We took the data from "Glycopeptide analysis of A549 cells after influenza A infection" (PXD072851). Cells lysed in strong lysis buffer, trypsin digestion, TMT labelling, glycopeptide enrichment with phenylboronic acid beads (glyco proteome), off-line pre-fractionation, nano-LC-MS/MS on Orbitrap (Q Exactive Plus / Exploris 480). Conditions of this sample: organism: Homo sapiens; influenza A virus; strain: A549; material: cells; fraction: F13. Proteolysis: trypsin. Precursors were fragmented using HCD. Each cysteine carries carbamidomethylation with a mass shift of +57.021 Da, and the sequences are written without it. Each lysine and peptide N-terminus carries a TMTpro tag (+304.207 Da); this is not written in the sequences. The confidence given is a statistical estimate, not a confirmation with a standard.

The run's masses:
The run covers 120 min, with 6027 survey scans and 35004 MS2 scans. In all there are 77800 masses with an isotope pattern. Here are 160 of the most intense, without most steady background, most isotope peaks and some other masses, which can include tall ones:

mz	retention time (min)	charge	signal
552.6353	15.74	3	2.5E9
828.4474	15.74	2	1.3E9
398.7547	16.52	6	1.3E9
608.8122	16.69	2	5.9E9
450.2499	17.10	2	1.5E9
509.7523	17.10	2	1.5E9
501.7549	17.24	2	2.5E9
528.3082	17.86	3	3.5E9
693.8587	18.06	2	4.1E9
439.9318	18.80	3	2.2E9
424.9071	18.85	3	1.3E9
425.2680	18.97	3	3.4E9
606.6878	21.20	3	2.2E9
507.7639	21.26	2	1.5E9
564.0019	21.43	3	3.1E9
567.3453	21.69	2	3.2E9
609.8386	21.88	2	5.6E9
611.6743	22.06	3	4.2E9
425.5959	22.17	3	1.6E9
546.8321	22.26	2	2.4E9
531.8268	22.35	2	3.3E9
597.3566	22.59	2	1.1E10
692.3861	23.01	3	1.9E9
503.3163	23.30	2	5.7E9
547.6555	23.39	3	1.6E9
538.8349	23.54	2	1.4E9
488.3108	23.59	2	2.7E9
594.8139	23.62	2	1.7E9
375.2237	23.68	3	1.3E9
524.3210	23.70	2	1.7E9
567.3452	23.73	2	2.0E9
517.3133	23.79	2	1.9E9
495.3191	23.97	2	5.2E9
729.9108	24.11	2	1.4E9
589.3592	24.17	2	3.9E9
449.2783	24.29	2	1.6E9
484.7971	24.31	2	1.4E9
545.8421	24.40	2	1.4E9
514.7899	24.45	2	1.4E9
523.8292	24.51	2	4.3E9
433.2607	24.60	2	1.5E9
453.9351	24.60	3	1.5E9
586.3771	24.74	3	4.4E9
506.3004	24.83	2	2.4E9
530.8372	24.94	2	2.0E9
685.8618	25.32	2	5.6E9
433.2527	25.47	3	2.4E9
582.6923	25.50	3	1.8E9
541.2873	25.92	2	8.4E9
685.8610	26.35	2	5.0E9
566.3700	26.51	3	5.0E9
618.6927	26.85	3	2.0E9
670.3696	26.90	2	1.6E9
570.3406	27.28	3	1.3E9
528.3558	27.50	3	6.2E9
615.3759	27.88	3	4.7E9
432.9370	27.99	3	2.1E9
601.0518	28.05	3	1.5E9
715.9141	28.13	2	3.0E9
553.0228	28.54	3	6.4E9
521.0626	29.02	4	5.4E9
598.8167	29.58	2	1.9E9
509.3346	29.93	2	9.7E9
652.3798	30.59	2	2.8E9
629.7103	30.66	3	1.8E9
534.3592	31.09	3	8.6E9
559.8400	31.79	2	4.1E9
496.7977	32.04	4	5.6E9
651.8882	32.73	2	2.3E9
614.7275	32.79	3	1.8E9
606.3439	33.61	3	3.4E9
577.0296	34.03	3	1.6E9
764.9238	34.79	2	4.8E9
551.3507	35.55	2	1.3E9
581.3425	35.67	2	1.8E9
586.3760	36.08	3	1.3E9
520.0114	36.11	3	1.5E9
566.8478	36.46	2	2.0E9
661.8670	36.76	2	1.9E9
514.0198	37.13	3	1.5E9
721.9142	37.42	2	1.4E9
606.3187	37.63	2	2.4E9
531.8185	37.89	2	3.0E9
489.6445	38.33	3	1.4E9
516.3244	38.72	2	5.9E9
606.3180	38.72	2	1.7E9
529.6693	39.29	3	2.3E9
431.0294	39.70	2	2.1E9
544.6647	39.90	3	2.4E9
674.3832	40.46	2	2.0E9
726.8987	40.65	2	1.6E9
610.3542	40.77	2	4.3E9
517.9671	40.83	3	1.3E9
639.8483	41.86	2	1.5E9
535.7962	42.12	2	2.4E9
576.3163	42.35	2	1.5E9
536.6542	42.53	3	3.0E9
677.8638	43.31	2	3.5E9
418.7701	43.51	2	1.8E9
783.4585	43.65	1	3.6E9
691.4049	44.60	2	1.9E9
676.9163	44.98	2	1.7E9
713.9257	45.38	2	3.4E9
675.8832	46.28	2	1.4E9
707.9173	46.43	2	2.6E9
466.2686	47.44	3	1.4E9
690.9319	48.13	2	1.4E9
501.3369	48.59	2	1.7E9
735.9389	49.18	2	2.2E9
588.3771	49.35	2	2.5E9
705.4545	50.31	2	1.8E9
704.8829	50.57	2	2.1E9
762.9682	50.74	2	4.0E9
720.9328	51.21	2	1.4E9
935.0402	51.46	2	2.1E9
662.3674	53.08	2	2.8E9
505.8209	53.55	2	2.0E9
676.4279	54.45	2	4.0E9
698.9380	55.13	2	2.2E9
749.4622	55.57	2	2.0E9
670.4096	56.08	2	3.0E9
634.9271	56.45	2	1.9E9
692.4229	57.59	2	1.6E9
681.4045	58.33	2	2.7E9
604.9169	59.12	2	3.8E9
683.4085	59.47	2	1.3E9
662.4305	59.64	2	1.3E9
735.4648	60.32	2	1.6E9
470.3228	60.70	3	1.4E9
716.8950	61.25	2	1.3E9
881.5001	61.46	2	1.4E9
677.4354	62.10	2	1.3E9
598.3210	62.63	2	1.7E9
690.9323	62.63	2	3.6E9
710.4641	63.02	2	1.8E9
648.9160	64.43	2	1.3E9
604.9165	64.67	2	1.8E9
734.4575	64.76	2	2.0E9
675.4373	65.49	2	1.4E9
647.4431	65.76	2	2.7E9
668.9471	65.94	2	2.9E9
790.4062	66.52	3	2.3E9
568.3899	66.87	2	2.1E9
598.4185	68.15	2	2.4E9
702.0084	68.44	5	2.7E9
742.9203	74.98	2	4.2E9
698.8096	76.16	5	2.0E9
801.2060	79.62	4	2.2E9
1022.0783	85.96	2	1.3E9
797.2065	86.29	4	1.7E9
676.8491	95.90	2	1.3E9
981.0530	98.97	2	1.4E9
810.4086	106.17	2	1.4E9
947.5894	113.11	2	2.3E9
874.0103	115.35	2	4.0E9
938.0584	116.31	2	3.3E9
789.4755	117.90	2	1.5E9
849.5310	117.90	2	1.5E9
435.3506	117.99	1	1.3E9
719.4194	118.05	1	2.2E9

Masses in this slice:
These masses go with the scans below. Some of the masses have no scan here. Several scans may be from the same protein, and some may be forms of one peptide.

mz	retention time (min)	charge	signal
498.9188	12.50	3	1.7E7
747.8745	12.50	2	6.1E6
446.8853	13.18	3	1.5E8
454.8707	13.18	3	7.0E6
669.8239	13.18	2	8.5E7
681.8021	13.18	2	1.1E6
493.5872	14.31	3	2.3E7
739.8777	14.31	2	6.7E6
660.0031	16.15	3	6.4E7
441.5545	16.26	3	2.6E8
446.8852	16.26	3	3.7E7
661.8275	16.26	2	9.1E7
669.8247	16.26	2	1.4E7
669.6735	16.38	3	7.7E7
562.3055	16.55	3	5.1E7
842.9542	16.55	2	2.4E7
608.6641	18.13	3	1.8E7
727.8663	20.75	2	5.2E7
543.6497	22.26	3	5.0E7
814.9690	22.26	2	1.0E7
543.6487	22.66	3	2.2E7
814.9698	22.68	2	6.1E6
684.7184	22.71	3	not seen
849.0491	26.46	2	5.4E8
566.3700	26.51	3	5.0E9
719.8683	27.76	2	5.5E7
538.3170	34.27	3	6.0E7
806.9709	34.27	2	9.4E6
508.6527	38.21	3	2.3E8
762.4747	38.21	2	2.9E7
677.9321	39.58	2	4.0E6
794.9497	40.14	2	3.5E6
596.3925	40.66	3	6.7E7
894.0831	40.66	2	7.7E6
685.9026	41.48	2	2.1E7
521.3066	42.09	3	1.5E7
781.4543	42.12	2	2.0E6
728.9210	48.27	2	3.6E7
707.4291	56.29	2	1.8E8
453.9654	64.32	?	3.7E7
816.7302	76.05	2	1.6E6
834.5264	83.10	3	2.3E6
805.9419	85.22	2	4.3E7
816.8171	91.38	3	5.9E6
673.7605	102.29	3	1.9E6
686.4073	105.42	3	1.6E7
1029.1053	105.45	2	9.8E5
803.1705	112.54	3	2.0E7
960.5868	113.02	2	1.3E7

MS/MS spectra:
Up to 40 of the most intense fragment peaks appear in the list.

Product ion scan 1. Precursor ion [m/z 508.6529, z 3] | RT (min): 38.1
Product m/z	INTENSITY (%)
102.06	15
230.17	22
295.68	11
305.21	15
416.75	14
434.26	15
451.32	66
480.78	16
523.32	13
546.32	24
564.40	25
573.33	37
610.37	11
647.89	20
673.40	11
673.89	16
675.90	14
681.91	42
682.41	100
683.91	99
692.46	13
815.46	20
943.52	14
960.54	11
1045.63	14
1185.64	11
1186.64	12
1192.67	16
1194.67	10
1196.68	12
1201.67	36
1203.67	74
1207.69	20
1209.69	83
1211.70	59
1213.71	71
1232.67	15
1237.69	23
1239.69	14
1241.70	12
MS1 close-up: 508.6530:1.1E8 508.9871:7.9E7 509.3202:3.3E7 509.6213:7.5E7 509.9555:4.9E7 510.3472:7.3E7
Best match: ERLEQIK (0.98)
Explained peaks: 102.06 imm(E), 295.68 b2 2+, 305.21 intact tag, 416.75 b4 2+, 434.26 b1, 451.32 y1, 480.78 b5 2+, 564.40 y2, 573.33 b2-NH3, 692.46 y3, 815.46 b4-NH3, 943.52 b5-NH3, 960.54 b5

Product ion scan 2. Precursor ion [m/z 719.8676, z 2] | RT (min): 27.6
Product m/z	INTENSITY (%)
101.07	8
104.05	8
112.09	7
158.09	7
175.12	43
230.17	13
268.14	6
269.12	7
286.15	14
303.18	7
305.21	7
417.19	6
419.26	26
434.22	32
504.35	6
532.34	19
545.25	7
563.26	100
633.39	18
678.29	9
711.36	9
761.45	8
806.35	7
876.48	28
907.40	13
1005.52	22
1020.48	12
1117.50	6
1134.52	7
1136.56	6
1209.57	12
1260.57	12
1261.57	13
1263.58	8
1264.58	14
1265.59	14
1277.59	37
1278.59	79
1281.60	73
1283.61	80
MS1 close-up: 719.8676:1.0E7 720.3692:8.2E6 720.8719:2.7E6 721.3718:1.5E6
Best match: NLTQDEMQR (0.99)
Explained peaks: 101.07 imm(Q), 104.05 imm(M), 112.09 imm(R-NH3), 158.09 y1-NH3, 175.12 y1, 286.15 y2-NH3, 303.18 y2, 305.21 intact tag, 417.19 y3-NH3, 419.26 b1, 434.22 y3, 504.35 a2, 532.34 b2, 545.25 y4-H2O, 563.26 y4, 633.39 b3, 678.29 y5, 711.36 precursor-NH3 2+, 761.45 b4, 806.35 y6, 876.48 b5, 907.40 y7, 1005.52 b6, 1020.48 y8, 1136.56 b7

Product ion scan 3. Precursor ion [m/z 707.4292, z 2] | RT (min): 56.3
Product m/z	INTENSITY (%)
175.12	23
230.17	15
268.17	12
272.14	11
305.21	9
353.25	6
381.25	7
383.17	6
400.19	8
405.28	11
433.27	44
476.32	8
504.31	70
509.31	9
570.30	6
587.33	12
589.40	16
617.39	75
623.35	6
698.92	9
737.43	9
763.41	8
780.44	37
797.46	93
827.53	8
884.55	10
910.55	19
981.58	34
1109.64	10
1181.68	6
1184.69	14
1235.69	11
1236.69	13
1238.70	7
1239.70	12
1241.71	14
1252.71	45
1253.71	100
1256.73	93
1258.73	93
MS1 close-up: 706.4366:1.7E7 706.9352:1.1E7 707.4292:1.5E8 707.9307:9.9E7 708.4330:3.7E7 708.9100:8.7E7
Best match: QAIPIGLQNR (0.99)
Explained peaks: 175.12 y1, 268.17 PIG internal, 272.14 y2-NH3, 305.21 intact tag, 381.25 IPIG internal, 400.19 y3-NH3, 405.28 a1, 433.27 b1, 476.32 a2, 504.31 b2, 509.31 PIGLQ internal, 570.30 y5-NH3, 587.33 y5, 589.40 a3, 617.39 b3, 623.35 PIGLQN internal, 698.92 precursor-NH3 2+, 780.44 y7-NH3, 797.46 y7, 827.53 b5, 884.55 b6, 910.55 y8, 981.58 y9

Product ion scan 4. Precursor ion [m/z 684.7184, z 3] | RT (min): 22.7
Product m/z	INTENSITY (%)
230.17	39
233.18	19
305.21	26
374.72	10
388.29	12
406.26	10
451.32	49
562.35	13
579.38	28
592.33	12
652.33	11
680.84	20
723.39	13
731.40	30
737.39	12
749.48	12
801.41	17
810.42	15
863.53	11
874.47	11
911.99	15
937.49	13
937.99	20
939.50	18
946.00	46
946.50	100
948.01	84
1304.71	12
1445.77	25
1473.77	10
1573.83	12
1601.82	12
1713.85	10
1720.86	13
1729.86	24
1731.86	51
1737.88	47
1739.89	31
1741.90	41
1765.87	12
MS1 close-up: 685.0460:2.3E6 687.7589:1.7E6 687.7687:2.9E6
Best match: TGERPSQENGIQK (0.99)
Explained peaks: 305.21 intact tag, 374.72 b4 2+, 406.26 b1, 451.32 y1, 562.35 y2-NH3, 579.38 y2, 592.33 b3, 652.33 b9 2+, 680.84 b10 2+, 731.40 b4-NH3, 737.39 b11 2+, 749.48 y4, 801.41 b12 2+, 863.53 y5, 1304.71 y9, 1445.77 a11, 1473.77 b11, 1573.83 a12, 1601.82 b12

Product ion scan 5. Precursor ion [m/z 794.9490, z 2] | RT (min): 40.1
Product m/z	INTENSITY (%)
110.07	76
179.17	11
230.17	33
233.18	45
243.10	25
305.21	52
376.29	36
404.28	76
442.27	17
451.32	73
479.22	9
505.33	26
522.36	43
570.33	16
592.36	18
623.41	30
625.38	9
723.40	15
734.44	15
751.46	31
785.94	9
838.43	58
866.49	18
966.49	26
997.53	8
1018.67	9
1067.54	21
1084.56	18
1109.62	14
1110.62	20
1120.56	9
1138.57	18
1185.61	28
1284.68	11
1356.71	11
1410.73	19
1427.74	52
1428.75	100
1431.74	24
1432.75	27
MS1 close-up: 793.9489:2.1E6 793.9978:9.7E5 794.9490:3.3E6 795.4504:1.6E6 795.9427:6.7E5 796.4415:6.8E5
Best match: VTSMDQTAK (0.99)
Explained peaks: 305.21 intact tag, 376.29 a1, 404.28 b1, 451.32 y1, 505.33 b2, 522.36 y2, 592.36 b3, 623.41 y3, 723.40 b4, 734.44 y4-NH3, 751.46 y4, 785.94 precursor-H2O 2+, 838.43 b5, 866.49 y5, 966.49 b6, 997.53 y6, 1067.54 b7, 1084.56 y7, 1120.56 b8-H2O, 1138.57 b8, 1185.61 y8

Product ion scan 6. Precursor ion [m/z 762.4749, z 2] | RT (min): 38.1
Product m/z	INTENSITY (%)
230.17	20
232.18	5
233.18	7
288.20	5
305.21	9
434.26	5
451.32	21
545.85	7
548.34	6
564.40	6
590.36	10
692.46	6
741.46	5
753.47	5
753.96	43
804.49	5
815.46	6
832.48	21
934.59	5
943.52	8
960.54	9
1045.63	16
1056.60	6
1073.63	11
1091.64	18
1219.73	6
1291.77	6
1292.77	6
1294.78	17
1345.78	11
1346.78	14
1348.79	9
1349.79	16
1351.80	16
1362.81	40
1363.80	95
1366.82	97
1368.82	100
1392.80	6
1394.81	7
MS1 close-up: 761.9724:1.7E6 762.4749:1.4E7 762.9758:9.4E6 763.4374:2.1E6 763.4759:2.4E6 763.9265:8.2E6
Same neutral mass as scan 1, in a different charge state and at about the same time. Recurring here: that scan's b1, b5, y1, y2 and y3.
Best match: ERLEQIK (0.98)
Explained peaks: 305.21 intact tag, 434.26 b1, 451.32 y1, 545.85 y6 2+, 564.40 y2, 590.36 b2, 692.46 y3, 753.47 precursor-H2O 2+, 753.96 precursor-NH3 2+, 804.49 a4, 815.46 b4-NH3, 832.48 b4, 934.59 y5, 943.52 b5-NH3, 960.54 b5, 1045.63 a6, 1056.60 b6-NH3, 1073.63 b6

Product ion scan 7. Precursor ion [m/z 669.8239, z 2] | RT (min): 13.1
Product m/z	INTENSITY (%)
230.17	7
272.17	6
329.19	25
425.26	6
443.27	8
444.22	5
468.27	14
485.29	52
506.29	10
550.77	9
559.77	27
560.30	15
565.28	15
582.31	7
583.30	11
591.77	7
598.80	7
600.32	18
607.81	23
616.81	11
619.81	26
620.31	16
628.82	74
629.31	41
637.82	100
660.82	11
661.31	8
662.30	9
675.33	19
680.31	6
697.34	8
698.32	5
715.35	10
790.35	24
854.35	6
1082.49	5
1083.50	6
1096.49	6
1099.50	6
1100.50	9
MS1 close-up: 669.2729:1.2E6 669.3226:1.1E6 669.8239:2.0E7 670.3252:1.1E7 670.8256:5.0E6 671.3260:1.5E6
Best match: GM[Oxidation]DDDRGPR (0.99)
Explained peaks: 272.17 y2, 329.19 y3, 468.27 y4-NH3, 485.29 y4, 560.30 b3-CH4SO, 582.31 y5-H2O, 583.30 y5-NH3, 600.32 y5, 637.82 precursor-CH4SO 2+, 660.82 precursor-H2O 2+, 661.31 precursor-NH3 2+, 675.33 b4-CH4SO, 697.34 y6-H2O, 698.32 y6-NH3, 715.35 y6, 790.35 b5-CH4SO, 854.35 b5

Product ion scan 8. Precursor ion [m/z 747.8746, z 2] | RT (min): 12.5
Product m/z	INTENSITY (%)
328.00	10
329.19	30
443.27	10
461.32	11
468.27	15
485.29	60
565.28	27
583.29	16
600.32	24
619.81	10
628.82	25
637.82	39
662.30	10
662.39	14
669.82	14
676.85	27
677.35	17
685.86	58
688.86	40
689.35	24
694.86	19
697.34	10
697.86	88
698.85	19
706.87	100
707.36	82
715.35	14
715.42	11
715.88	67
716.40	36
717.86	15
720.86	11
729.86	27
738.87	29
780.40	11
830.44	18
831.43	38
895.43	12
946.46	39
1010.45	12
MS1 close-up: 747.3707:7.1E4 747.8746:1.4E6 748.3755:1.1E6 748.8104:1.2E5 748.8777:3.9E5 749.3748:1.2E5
Compared with scan 7, this peptide measures about 156.10 Da heavier. Shared peaks include that scan's y3, y4, y5 and y6. Moved by the same mass: that scan's b5 to 1010.45 (b6 here).
Best match: RGM[Oxidation]DDDRGPR (0.99)
Explained peaks: 329.19 y3, 461.32 b1, 468.27 y4-NH3, 485.29 y4, 583.29 y5-NH3, 600.32 y5, 697.34 y6-H2O, 715.35 y6, 715.88 precursor-CH4SO 2+, 716.40 b4-CH4SO, 738.87 precursor-H2O 2+, 780.40 b4, 831.43 b5-CH4SO, 895.43 b5, 946.46 b6-CH4SO, 1010.45 b6

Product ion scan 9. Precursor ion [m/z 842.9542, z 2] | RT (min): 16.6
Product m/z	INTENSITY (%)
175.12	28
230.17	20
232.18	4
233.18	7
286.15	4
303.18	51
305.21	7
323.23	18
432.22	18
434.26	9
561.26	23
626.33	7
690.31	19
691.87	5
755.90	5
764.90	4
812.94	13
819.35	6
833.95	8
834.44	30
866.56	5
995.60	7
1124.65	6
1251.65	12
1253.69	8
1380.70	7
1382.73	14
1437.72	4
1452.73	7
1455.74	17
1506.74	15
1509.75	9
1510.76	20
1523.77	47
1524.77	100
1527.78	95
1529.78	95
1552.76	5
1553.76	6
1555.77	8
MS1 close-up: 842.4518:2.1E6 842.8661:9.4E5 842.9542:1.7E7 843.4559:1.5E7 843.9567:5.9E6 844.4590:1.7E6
Best match: EKEEEEQR (0.99)
Explained peaks: 175.12 y1, 286.15 y2-NH3, 303.18 y2, 305.21 intact tag, 432.22 y3, 434.26 b1, 561.26 y4, 626.33 y7 2+, 690.31 y5, 691.87 b6 2+, 755.90 b7 2+, 819.35 y6, 833.95 precursor-H2O 2+, 834.44 precursor-NH3 2+, 866.56 b2, 995.60 b3, 1124.65 b4, 1251.65 y7, 1253.69 b5, 1382.73 b6

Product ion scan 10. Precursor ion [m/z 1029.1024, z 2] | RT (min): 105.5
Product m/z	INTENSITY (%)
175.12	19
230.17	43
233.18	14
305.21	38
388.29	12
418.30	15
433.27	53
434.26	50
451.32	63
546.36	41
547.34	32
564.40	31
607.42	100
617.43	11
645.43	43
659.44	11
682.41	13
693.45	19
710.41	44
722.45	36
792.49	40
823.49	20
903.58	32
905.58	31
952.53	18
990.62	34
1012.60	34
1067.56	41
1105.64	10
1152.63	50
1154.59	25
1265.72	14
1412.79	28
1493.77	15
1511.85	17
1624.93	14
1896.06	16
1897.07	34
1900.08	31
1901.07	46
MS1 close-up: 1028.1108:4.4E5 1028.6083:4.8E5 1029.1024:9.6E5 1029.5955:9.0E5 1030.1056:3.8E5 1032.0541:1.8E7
Best match: QLVFLPFADDKR (0.99)
Explained peaks: 175.12 y1, 305.21 intact tag, 433.27 b1, 546.36 b2, 607.42 y2, 617.43 a3, 645.43 b3, 722.45 y3, 792.49 b4, 905.58 b5, 1152.63 y7, 1265.72 y8, 1412.79 y9, 1511.85 y10, 1624.93 y11

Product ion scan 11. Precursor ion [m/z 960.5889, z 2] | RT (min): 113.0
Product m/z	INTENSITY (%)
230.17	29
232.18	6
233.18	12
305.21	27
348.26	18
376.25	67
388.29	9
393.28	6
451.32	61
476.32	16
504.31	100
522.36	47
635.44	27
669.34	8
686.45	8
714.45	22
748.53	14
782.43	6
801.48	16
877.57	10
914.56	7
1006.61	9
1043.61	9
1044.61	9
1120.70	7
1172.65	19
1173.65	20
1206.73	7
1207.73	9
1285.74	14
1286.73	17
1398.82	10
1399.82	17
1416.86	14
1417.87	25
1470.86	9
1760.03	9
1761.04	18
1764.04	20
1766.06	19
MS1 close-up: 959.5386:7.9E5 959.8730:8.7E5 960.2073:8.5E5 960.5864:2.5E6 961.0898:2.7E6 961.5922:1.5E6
Best match: AQPLSLEELLAK (0.99)
Explained peaks: 305.21 intact tag, 348.26 a1, 376.25 b1, 451.32 y1, 476.32 a2, 504.31 b2, 522.36 y2, 635.44 y3, 669.34 PLSLEE internal, 686.45 a4, 714.45 b4, 748.53 y4, 801.48 b5, 877.57 y5, 914.56 b6, 1006.61 y6, 1043.61 b7, 1044.61 b7 13C, 1172.65 b8, 1173.65 b8 13C, 1206.73 y8, 1207.73 y8 13C, 1285.74 b9, 1286.73 b9 13C, 1398.82 b10, 1416.86 y10

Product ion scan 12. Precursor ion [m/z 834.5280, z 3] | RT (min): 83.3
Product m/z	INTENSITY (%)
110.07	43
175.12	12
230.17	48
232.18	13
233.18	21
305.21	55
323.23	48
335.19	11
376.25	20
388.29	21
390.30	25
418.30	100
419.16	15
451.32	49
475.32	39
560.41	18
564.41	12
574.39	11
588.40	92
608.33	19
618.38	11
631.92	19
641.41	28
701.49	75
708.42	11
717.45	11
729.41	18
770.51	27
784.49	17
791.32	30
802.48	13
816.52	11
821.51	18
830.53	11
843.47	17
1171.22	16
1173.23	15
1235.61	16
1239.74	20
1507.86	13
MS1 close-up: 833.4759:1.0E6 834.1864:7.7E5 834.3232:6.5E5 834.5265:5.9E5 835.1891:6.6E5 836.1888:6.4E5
Best match: ALEVIKPAHILQEK (0.99)
Explained peaks: 110.07 imm(H), 305.21 intact tag, 376.25 b1, 451.32 y1, 618.38 b3, 631.92 b6 2+, 708.42 y3, 717.45 b4, 784.49 b9 2+, 821.51 y4, 830.53 b5, 1239.74 y8

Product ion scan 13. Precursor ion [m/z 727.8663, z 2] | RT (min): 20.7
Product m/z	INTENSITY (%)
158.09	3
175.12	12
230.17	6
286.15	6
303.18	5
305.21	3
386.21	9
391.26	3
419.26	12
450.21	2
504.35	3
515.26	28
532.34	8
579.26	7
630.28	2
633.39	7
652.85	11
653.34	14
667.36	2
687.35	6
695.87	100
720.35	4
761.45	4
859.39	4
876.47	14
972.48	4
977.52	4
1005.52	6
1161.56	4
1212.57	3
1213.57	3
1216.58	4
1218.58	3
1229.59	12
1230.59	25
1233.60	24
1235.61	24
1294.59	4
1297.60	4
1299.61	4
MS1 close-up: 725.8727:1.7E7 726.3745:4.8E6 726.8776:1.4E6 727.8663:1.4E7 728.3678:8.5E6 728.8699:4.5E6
Relative to scan 2, the neutral mass is about 16.00 Da heavier. Recurring here: that scan's b1, b2, b3, b4, b5, b6, y1 and y2. Shifted by that mass: scan 2's y3 to 450.21, y4 to 579.26.
Best match: NLTQDEM[Oxidation]QR (0.99)
Explained peaks: 158.09 y1-NH3, 175.12 y1, 286.15 y2-NH3, 303.18 y2, 305.21 intact tag, 386.21 y3-CH4SO, 391.26 a1, 419.26 b1, 450.21 y3, 504.35 a2, 515.26 y4-CH4SO, 532.34 b2, 579.26 y4, 630.28 y5-CH4SO, 633.39 b3, 695.87 precursor-CH4SO 2+, 761.45 b4, 859.39 y7-CH4SO, 876.47 b5, 972.48 y8-CH4SO, 977.52 a6, 1005.52 b6

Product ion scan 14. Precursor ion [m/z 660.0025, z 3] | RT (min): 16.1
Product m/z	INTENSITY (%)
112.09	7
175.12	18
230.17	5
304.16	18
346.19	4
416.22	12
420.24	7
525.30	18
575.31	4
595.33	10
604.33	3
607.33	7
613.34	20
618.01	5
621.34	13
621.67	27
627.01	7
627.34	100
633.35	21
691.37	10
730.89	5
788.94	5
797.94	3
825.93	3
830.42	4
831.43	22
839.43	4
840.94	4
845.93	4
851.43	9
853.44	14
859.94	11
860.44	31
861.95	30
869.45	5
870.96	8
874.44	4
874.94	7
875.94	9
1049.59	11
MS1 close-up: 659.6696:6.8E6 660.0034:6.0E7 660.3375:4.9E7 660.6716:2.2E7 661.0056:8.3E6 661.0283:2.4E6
Best match: none found

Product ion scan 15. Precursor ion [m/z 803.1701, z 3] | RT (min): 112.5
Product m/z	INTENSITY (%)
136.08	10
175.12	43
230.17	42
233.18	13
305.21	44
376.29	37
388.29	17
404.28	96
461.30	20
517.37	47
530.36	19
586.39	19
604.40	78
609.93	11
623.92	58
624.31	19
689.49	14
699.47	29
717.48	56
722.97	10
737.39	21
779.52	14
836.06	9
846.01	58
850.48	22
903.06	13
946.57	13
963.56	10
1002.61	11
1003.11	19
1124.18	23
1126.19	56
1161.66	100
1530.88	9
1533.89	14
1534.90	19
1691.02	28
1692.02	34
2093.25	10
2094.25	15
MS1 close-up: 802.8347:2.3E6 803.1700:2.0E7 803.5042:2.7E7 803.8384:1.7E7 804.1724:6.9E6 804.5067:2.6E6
Best match: VLSLPKPTIILSAYQR (0.99)
Explained peaks: 136.08 imm(Y), 175.12 y1, 305.21 intact tag, 376.29 a1, 404.28 b1, 517.37 b2, 530.36 PK internal, 586.39 b3-H2O, 604.40 b3, 623.92 b6 2+, 624.31 y5, 689.49 a4, 699.47 b4-H2O, 717.48 b4, 722.97 b8 2+, 737.39 y6, 779.52 b9 2+, 836.06 b10 2+, 846.01 y12 2+, 850.48 y7, 963.56 y8, 1002.61 y15 2+, 1003.11 y15 2+ 13C, 1161.66 y10, 1691.02 y12, 1692.02 y12 13C

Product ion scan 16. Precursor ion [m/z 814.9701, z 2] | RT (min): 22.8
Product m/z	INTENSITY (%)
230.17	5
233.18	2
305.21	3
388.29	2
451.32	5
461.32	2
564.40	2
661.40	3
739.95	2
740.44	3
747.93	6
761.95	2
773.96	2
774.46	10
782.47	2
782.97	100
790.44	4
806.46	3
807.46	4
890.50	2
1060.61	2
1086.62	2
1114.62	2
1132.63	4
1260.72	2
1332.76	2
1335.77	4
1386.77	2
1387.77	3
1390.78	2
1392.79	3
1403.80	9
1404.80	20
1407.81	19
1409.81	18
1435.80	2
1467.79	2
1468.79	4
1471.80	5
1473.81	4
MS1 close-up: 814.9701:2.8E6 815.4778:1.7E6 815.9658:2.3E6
Best match: RAEEQM[Oxidation]LK (0.90)
Explained peaks: 305.21 intact tag, 451.32 y1, 461.32 b1, 564.40 y2, 661.40 b3, 782.97 precursor-CH4SO 2+, 790.44 b4, 806.46 precursor-NH3 2+, 1114.62 b7-CH4SO

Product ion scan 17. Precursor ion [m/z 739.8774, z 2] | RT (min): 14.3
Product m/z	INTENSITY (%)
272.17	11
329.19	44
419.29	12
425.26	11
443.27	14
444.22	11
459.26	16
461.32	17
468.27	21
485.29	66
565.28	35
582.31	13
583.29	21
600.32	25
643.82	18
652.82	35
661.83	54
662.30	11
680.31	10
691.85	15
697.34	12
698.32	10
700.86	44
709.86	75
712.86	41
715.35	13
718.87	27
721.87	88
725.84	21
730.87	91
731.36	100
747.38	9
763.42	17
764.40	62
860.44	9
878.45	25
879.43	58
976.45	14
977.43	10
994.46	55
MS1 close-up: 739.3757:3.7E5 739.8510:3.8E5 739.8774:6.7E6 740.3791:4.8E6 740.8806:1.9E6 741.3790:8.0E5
Relative to scan 8, this peptide measures about 15.99 Da lighter. Shared peaks include that scan's b1, y3, y4, y5 and y6. Shifted by that mass: scan 8's b4 to 764.40, b5 to 879.43, b6 to 994.46.
Best match: RGMDDDRGPR (0.99)
Explained peaks: 272.17 y2, 329.19 y3, 461.32 b1, 468.27 y4-NH3, 485.29 y4, 582.31 y5-H2O, 583.29 y5-NH3, 600.32 y5, 643.82 b9-H2O 2+, 652.82 b9 2+, 697.34 y6-H2O, 698.32 y6-NH3, 715.35 y6, 730.87 precursor-H2O 2+, 731.36 precursor-NH3 2+, 747.38 b4-NH3, 764.40 b4, 879.43 b5, 976.45 b6-H2O, 977.43 b6-NH3, 994.46 b6

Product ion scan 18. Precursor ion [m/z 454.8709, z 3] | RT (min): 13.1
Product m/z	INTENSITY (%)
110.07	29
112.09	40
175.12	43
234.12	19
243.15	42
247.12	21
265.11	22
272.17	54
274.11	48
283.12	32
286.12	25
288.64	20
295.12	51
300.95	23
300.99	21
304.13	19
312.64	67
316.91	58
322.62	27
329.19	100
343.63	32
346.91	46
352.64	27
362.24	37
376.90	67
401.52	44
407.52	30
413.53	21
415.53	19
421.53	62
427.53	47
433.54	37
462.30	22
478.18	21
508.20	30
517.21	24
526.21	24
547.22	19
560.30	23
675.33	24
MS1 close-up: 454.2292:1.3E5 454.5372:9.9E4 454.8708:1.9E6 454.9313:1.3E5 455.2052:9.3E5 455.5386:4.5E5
Best match: GM[Oxidation]DDDRGPR with an aluminium ion in place of three protons (+23.958 Da); the site is not settled (0.90)
Explained peaks: 112.09 imm(R-NH3), 175.12 y1, 243.15 y4 2+, 272.17 y2, 304.13 y5-NH3 2+, 312.64 y5 2+, 329.19 y3, 362.24 b1, 433.54 precursor-CH4SO 3+, 560.30 b3-CH4SO, 675.33 b4-CH4SO

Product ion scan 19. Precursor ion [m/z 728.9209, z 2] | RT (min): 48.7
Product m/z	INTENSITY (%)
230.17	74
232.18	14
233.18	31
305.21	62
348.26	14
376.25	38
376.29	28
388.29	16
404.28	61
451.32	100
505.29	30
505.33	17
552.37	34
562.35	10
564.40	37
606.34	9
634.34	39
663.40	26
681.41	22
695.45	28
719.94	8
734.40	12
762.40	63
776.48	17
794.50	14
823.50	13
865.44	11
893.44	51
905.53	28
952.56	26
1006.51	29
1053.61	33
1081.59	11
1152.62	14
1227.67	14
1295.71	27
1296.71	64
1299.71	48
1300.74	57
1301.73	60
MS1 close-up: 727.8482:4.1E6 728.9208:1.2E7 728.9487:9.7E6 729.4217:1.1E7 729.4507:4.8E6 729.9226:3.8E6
Best match: AEEQMLK (0.99)
Explained peaks: 305.21 intact tag, 348.26 a1, 376.25 b1, 451.32 y1, 505.29 b2, 564.40 y2, 606.34 a3, 634.34 b3, 695.45 y3, 734.40 a4, 762.40 b4, 823.50 y4, 865.44 a5, 893.44 b5, 1081.59 y6
Likely also present: VTGTLETK (2+), giving 505.33 b2, 552.37 y2, 562.35 b3, 663.40 b4, 681.41 y3, 776.48 b5, 794.50 y4, 905.53 b6, 1053.61 y7

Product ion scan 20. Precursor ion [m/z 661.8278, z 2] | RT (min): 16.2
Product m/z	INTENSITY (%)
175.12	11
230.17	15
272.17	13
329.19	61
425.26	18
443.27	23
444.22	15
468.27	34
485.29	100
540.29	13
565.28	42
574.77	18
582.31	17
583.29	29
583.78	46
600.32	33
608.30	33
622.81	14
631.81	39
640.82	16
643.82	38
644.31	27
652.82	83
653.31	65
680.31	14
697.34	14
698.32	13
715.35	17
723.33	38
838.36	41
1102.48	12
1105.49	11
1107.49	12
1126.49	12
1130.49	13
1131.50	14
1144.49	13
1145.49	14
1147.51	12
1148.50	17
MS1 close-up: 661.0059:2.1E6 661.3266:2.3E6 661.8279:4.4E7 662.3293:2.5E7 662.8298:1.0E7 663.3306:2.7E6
Relative to scan 7, the neutral mass is about 15.99 Da lighter. Shared peaks include scan 7's y2, y3, y4, y5 and y6. Shifted by that mass: scan 7's b5 to 838.36.
Best match: GMDDDRGPR (0.99)
Explained peaks: 175.12 y1, 272.17 y2, 329.19 y3, 468.27 y4-NH3, 485.29 y4, 574.77 b8 2+, 582.31 y5-H2O, 583.29 y5-NH3, 600.32 y5, 608.30 b3, 652.82 precursor-H2O 2+, 653.31 precursor-NH3 2+, 697.34 y6-H2O, 698.32 y6-NH3, 715.35 y6, 723.33 b4, 838.36 b5

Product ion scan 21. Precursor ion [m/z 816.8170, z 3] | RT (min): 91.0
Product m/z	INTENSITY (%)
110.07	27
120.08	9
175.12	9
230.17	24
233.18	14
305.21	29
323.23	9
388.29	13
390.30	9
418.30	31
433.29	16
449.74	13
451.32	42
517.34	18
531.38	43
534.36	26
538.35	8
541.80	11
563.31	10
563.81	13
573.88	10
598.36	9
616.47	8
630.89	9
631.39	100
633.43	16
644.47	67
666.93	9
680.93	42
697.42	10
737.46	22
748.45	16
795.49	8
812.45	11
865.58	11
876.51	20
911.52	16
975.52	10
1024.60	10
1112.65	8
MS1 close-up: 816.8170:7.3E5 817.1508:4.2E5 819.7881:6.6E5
Best match: KQPALDVLYDVM[Oxidation]K (0.99)
Explained peaks: 305.21 intact tag, 433.29 b2 2+, 451.32 y1, 517.34 b4 2+, 534.36 y2-CH4SO, 573.88 b5 2+, 598.36 y2, 631.39 b6 2+, 633.43 y3-CH4SO, 680.93 b7 2+, 697.42 y3, 737.46 b8 2+, 748.45 y4-CH4SO, 795.49 precursor-CH4SO 3+, 812.45 y4, 865.58 b2, 876.51 b10 2+, 911.52 y5-CH4SO, 975.52 y5, 1024.60 y6-CH4SO

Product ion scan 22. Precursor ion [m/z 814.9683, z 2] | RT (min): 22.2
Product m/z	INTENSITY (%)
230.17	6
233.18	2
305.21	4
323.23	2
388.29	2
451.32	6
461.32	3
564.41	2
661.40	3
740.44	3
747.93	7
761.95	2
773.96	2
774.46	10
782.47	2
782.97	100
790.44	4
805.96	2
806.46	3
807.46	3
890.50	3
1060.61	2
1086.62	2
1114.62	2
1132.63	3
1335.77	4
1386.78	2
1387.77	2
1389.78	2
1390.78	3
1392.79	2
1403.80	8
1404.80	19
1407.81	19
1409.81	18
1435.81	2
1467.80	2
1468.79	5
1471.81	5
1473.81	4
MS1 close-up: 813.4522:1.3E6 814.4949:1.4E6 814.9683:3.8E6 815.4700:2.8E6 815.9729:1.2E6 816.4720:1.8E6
The same precursor as scan 16. Recurring here: scan 16's b1, b3, b4, y1 and y2.
Best match: RAEEQM[Oxidation]LK (0.90)
Explained peaks: 305.21 intact tag, 451.32 y1, 461.32 b1, 564.41 y2, 661.40 b3, 782.97 precursor-CH4SO 2+, 790.44 b4, 805.96 precursor-H2O 2+, 806.46 precursor-NH3 2+, 1114.62 b7-CH4SO

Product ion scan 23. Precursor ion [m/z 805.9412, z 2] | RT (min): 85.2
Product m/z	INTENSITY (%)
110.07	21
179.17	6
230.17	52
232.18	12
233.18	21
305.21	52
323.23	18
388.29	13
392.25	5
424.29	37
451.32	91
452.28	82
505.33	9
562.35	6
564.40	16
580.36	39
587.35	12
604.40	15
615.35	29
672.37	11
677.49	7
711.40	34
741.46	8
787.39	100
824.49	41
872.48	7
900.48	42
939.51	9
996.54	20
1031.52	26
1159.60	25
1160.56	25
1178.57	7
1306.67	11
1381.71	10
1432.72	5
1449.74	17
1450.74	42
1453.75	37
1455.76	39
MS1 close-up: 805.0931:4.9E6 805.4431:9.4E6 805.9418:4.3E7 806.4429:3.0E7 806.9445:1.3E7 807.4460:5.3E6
Best match: FYGDLMEK (0.99)
Explained peaks: 305.21 intact tag, 424.29 a1, 451.32 y1, 452.28 b1, 562.35 y2-H2O, 580.36 y2, 587.35 a2, 615.35 b2, 672.37 b3, 711.40 y3, 787.39 b4, 824.49 y4, 872.48 a5, 900.48 b5, 939.51 y5, 996.54 y6, 1031.52 b6, 1159.60 y7, 1160.56 b7

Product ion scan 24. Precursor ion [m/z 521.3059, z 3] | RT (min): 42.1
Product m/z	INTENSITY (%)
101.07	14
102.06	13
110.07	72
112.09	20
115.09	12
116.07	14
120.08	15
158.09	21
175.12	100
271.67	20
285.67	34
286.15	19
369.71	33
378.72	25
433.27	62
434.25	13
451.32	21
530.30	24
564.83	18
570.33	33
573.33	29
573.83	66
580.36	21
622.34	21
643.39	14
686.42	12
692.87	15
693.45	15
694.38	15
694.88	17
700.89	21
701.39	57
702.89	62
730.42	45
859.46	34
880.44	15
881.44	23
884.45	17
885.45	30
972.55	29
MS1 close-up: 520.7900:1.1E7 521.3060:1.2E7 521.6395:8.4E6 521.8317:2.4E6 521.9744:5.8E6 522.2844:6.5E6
Best match: ERLESLNIQR (0.99)
Explained peaks: 101.07 imm(Q), 102.06 imm(E), 112.09 imm(R-NH3), 158.09 y1-NH3, 175.12 y1, 286.15 y2-NH3, 434.25 b1, 530.30 y4, 564.83 y9 2+, 573.33 b2-NH3, 573.83 b7 2+, 643.39 y5, 686.42 b3-NH3, 730.42 y6, 859.46 y7, 972.55 y8

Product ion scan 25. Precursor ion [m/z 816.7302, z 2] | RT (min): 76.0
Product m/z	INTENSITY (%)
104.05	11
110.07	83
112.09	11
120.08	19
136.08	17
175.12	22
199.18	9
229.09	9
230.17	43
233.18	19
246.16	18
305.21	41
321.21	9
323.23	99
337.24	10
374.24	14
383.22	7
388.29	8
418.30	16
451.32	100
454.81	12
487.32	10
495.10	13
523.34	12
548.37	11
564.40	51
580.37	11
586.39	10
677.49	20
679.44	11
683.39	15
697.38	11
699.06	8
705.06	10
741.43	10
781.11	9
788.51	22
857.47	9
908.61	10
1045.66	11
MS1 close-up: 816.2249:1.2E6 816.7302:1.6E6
Best match: unassigned

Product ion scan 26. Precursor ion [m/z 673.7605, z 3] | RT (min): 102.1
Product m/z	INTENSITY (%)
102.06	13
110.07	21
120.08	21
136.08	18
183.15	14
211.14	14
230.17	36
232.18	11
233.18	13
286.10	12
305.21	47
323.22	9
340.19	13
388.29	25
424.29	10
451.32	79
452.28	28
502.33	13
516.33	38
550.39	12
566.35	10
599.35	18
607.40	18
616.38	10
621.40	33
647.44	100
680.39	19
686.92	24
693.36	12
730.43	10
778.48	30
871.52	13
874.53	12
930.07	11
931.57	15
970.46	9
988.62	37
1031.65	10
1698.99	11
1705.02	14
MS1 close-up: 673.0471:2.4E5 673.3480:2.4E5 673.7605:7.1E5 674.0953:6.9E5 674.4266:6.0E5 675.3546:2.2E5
Best match: FFKPLMPVK (0.99)
Explained peaks: 120.08 imm(F), 183.15 PL-CO internal, 211.14 PL internal, 305.21 intact tag, 424.29 a1, 451.32 y1, 452.28 b1, 516.33 b3 2+, 550.39 y2, 599.35 b2, 621.40 b5 2+, 647.44 y3, 686.92 b6 2+, 778.48 y4, 988.62 y6, 1031.65 b3

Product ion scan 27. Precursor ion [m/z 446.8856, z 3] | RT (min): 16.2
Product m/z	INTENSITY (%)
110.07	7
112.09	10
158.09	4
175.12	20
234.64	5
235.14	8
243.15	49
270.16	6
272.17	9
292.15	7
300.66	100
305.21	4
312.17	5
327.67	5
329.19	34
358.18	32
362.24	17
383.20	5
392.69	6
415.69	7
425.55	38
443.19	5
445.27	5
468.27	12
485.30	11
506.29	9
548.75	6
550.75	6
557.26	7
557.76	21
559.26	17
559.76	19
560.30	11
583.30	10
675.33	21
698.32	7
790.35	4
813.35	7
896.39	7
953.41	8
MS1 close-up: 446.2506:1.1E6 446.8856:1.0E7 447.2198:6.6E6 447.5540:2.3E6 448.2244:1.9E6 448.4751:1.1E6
The same neutral mass as scan 7, at another charge, but 3 min later. The peaks in common include that scan's y2, y3 and y4.
Best match: GM[Oxidation]DDDRGPR (0.99)
Explained peaks: 112.09 imm(R-NH3), 158.09 y1-NH3, 175.12 y1, 234.64 y4-NH3 2+, 243.15 y4 2+, 272.17 y2, 292.15 y5-NH3 2+, 300.66 y5 2+, 305.21 intact tag, 312.17 y3-NH3, 329.19 y3, 358.18 y6 2+, 362.24 b1, 415.69 y7 2+, 425.55 precursor-CH4SO 3+, 445.27 b2-CH4SO, 468.27 y4-NH3, 485.30 y4, 560.30 b3-CH4SO, 583.30 y5-NH3, 675.33 b4-CH4SO, 698.32 y6-NH3, 790.35 b5-CH4SO, 813.35 y7-NH3

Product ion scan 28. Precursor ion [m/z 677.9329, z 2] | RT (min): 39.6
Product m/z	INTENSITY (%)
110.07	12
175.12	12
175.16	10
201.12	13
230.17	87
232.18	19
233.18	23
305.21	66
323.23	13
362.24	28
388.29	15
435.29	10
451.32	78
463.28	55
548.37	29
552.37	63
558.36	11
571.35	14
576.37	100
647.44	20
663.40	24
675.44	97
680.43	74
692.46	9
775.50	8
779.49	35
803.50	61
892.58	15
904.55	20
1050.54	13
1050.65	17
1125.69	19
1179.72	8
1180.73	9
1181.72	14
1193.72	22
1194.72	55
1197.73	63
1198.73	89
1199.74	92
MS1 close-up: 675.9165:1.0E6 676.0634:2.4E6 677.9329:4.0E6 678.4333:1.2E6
Best match: GTLVQTK (0.99)
Explained peaks: 305.21 intact tag, 362.24 b1, 435.29 a2, 451.32 y1, 463.28 b2, 548.37 a3, 552.37 y2, 558.36 b3-H2O, 576.37 b3, 647.44 a4, 663.40 y3-NH3, 675.44 b4, 680.43 y3, 775.50 a5, 779.49 y4, 803.50 b5, 892.58 y5, 904.55 b6

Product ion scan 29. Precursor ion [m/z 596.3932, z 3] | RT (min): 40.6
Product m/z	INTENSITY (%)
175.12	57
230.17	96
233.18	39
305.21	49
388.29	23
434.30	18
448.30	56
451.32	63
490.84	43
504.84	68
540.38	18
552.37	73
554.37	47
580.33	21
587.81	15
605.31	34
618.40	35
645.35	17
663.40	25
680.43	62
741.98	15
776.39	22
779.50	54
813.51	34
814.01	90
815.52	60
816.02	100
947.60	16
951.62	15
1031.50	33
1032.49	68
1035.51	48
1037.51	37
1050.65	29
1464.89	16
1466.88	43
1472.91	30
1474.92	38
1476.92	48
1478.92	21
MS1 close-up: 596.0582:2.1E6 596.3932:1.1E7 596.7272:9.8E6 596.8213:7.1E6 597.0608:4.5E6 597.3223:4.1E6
Compared with scan 28, this peptide measures about 432.31 Da heavier. Shared peaks include scan 28's y1, y2, y3 and y4.
Best match: KGTLVQTK (0.99)
Explained peaks: 305.21 intact tag, 448.30 b3 2+, 451.32 y1, 504.84 b4 2+, 552.37 y2, 554.37 b5 2+, 618.40 b6 2+, 663.40 y3-NH3, 680.43 y3, 779.50 y4, 1050.65 y7

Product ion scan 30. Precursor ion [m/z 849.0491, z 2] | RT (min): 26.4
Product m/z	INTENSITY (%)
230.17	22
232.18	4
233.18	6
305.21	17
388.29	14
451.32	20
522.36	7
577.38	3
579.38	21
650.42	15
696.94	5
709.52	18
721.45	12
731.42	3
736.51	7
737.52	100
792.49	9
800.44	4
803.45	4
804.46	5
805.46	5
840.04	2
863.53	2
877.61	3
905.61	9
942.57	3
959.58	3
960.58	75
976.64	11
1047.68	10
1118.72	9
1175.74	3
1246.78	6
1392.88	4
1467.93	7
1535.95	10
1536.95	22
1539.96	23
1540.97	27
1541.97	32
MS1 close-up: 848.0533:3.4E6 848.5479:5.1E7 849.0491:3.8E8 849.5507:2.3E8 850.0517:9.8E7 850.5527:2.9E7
Best match: KPAAAAGAK (0.99)
Explained peaks: 305.21 intact tag, 451.32 y1, 522.36 y2, 579.38 y3, 650.42 y4, 709.52 a1, 721.45 y5, 737.52 b1, 792.49 y6, 840.04 precursor-H2O 2+, 863.53 y7, 877.61 a3, 905.61 b3, 960.58 y8, 976.64 b4, 1047.68 b5, 1118.72 b6, 1175.74 b7, 1246.78 b8

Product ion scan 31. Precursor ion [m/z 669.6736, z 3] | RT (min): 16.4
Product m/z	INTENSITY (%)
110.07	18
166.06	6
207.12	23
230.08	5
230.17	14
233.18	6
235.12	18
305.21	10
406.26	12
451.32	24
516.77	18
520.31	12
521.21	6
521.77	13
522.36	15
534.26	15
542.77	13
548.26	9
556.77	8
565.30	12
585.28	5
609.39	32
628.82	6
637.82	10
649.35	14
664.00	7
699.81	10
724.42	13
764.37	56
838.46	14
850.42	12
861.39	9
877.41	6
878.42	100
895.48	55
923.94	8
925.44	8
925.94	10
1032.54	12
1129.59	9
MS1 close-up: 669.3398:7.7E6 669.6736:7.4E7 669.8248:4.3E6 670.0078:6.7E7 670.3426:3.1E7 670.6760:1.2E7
Best match: TNEDNPHGNDSAK (0.99)
Explained peaks: 110.07 imm(H), 207.12 PH-CO internal, 230.08 DN internal, 235.12 PH internal, 305.21 intact tag, 406.26 b1, 451.32 y1, 516.77 y7 2+, 520.31 b2, 521.21 PHGND internal, 522.36 y2, 548.26 b7-NH3 2+, 556.77 b7 2+, 565.30 y8 2+, 585.28 b8 2+, 609.39 y3, 649.35 b3, 664.00 precursor-NH3 3+, 699.81 b10 2+, 724.42 y4, 764.37 b4, 838.46 y5, 850.42 a5, 861.39 b5-NH3, 878.42 b5, 895.48 y6, 1032.54 y7, 1129.59 y8

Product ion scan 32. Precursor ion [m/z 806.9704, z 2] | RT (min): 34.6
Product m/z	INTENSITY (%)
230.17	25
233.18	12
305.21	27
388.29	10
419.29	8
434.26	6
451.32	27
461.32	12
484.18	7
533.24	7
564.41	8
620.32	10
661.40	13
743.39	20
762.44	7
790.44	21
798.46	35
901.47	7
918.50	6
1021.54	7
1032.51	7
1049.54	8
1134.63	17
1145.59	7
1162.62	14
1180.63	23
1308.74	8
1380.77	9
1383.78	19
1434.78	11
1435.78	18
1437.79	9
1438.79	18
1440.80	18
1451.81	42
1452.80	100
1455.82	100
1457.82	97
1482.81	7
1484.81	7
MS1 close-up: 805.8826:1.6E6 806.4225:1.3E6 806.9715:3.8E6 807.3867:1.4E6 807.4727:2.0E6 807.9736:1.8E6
Against scan 22, the neutral mass is about 16.00 Da lighter. Recurring here: that scan's b1, b3, b4, y1 and y2.
Best match: RAEEQMLK (0.99)
Explained peaks: 305.21 intact tag, 451.32 y1, 461.32 b1, 564.41 y2, 661.40 b3, 762.44 a4, 790.44 b4, 798.46 precursor-NH3 2+, 901.47 b5-NH3, 918.50 b5, 1021.54 a6, 1032.51 b6-NH3, 1049.54 b6, 1134.63 a7, 1145.59 b7-NH3, 1162.62 b7

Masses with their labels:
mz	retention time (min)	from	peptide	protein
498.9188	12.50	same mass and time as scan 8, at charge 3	RGM[Oxidation]DDDRGPR	EIF3A
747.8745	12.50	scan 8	RGM[Oxidation]DDDRGPR	EIF3A
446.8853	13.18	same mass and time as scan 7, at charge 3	GM[Oxidation]DDDRGPR	EIF3A
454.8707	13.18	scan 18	GM[Oxidation]DDDRGPR + an aluminium ion in place of three protons (+23.958 Da) (site open)	EIF3A
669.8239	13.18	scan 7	GM[Oxidation]DDDRGPR	EIF3A
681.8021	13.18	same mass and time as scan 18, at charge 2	GM[Oxidation]DDDRGPR with an aluminium ion in place of three protons (+23.958 Da); the site is not settled	EIF3A
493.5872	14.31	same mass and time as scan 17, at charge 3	RGMDDDRGPR	EIF3A
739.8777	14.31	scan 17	RGMDDDRGPR	EIF3A
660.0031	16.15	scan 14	unassigned	-
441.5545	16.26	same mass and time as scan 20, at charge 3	GMDDDRGPR	EIF3A
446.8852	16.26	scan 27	GM[Oxidation]DDDRGPR	EIF3A
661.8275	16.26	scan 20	GMDDDRGPR	EIF3A
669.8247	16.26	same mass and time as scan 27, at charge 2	GM[Oxidation]DDDRGPR	EIF3A
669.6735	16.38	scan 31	TNEDNPHGNDSAK	XRCC6
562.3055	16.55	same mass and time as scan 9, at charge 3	EKEEEEQR	EIF3A
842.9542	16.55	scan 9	EKEEEEQR	EIF3A
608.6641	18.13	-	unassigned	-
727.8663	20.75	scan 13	NLTQDEM[Oxidation]QR	EIF3A
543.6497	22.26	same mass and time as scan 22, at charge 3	RAEEQM[Oxidation]LK	EIF3A
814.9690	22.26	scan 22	RAEEQM[Oxidation]LK	EIF3A
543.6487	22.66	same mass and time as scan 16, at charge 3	RAEEQM[Oxidation]LK	EIF3A
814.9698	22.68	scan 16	RAEEQM[Oxidation]LK	EIF3A
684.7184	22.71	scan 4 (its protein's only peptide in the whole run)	TGERPSQENGIQK	OSBPL2 (rests on one peptide)
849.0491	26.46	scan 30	KPAAAAGAK	H1-4
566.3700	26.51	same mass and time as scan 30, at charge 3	KPAAAAGAK	H1-4
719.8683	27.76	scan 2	NLTQDEMQR	EIF3A
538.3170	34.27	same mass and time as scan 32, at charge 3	RAEEQMLK	EIF3A
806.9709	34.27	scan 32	RAEEQMLK	EIF3A
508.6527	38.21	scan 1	ERLEQIK	EIF3A
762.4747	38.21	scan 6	ERLEQIK	EIF3A
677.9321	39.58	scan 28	GTLVQTK	H1-4 (or a close relative)
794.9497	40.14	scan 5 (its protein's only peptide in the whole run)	VTSMDQTAK	TEAD1 (rests on one peptide)
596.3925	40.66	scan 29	KGTLVQTK	H1-4 (or a close relative)
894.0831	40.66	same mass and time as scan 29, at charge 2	KGTLVQTK	H1-4 (or a close relative)
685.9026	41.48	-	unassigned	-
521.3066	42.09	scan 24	ERLESLNIQR	EIF3A
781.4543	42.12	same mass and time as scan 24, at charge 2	ERLESLNIQR	EIF3A
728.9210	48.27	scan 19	AEEQMLK	EIF3A
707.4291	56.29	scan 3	QAIPIGLQNR	DDX23
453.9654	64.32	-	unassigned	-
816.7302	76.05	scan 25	unassigned	-
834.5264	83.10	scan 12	ALEVIKPAHILQEK	EIF3A
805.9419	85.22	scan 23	FYGDLMEK	DDX23
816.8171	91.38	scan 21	KQPALDVLYDVM[Oxidation]K	EIF3A
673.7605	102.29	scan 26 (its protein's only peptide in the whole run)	FFKPLMPVK	KIF13A (rests on one peptide)
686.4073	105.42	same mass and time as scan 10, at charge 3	QLVFLPFADDKR	XRCC6
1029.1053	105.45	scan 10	QLVFLPFADDKR	XRCC6
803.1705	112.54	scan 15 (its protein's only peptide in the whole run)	VLSLPKPTIILSAYQR	NUP88 (rests on one peptide)
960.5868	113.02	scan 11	AQPLSLEELLAK	DDX23

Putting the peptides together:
- Scans 1, 2, 6, 7, 8, 9, 12, 13, 16, 17, 18, 19, 20, 21, 22, 24, 27 and 32: 10 peptides of Eukaryotic translation initiation factor 3 subunit A (EIF3A, Q14152). These scans cover residues 24-36, 309-317, 533-546, 580-589, 638-644, 809-824 and 960-969 of its 1382 residues.
- Scans 3, 11 and 23: 3 peptides of Probable ATP-dependent RNA helicase DDX23 (DDX23, Q9BUQ8). These scans cover residues 139-150, 319-326 and 420-429 of its 820 residues.
- Scans 10 and 31: 2 peptides of X-ray repair cross-complementing protein 6 (XRCC6, P12956). These scans cover residues 170-182 and 433-444 of its 609 residues.
- Scans 28, 29 and 30: 3 peptides of Histone H1.4 (H1-4, P10412). These scans cover residues 90-97 and 160-168 of its 219 residues. 2 of the peptides could also come from a close relative.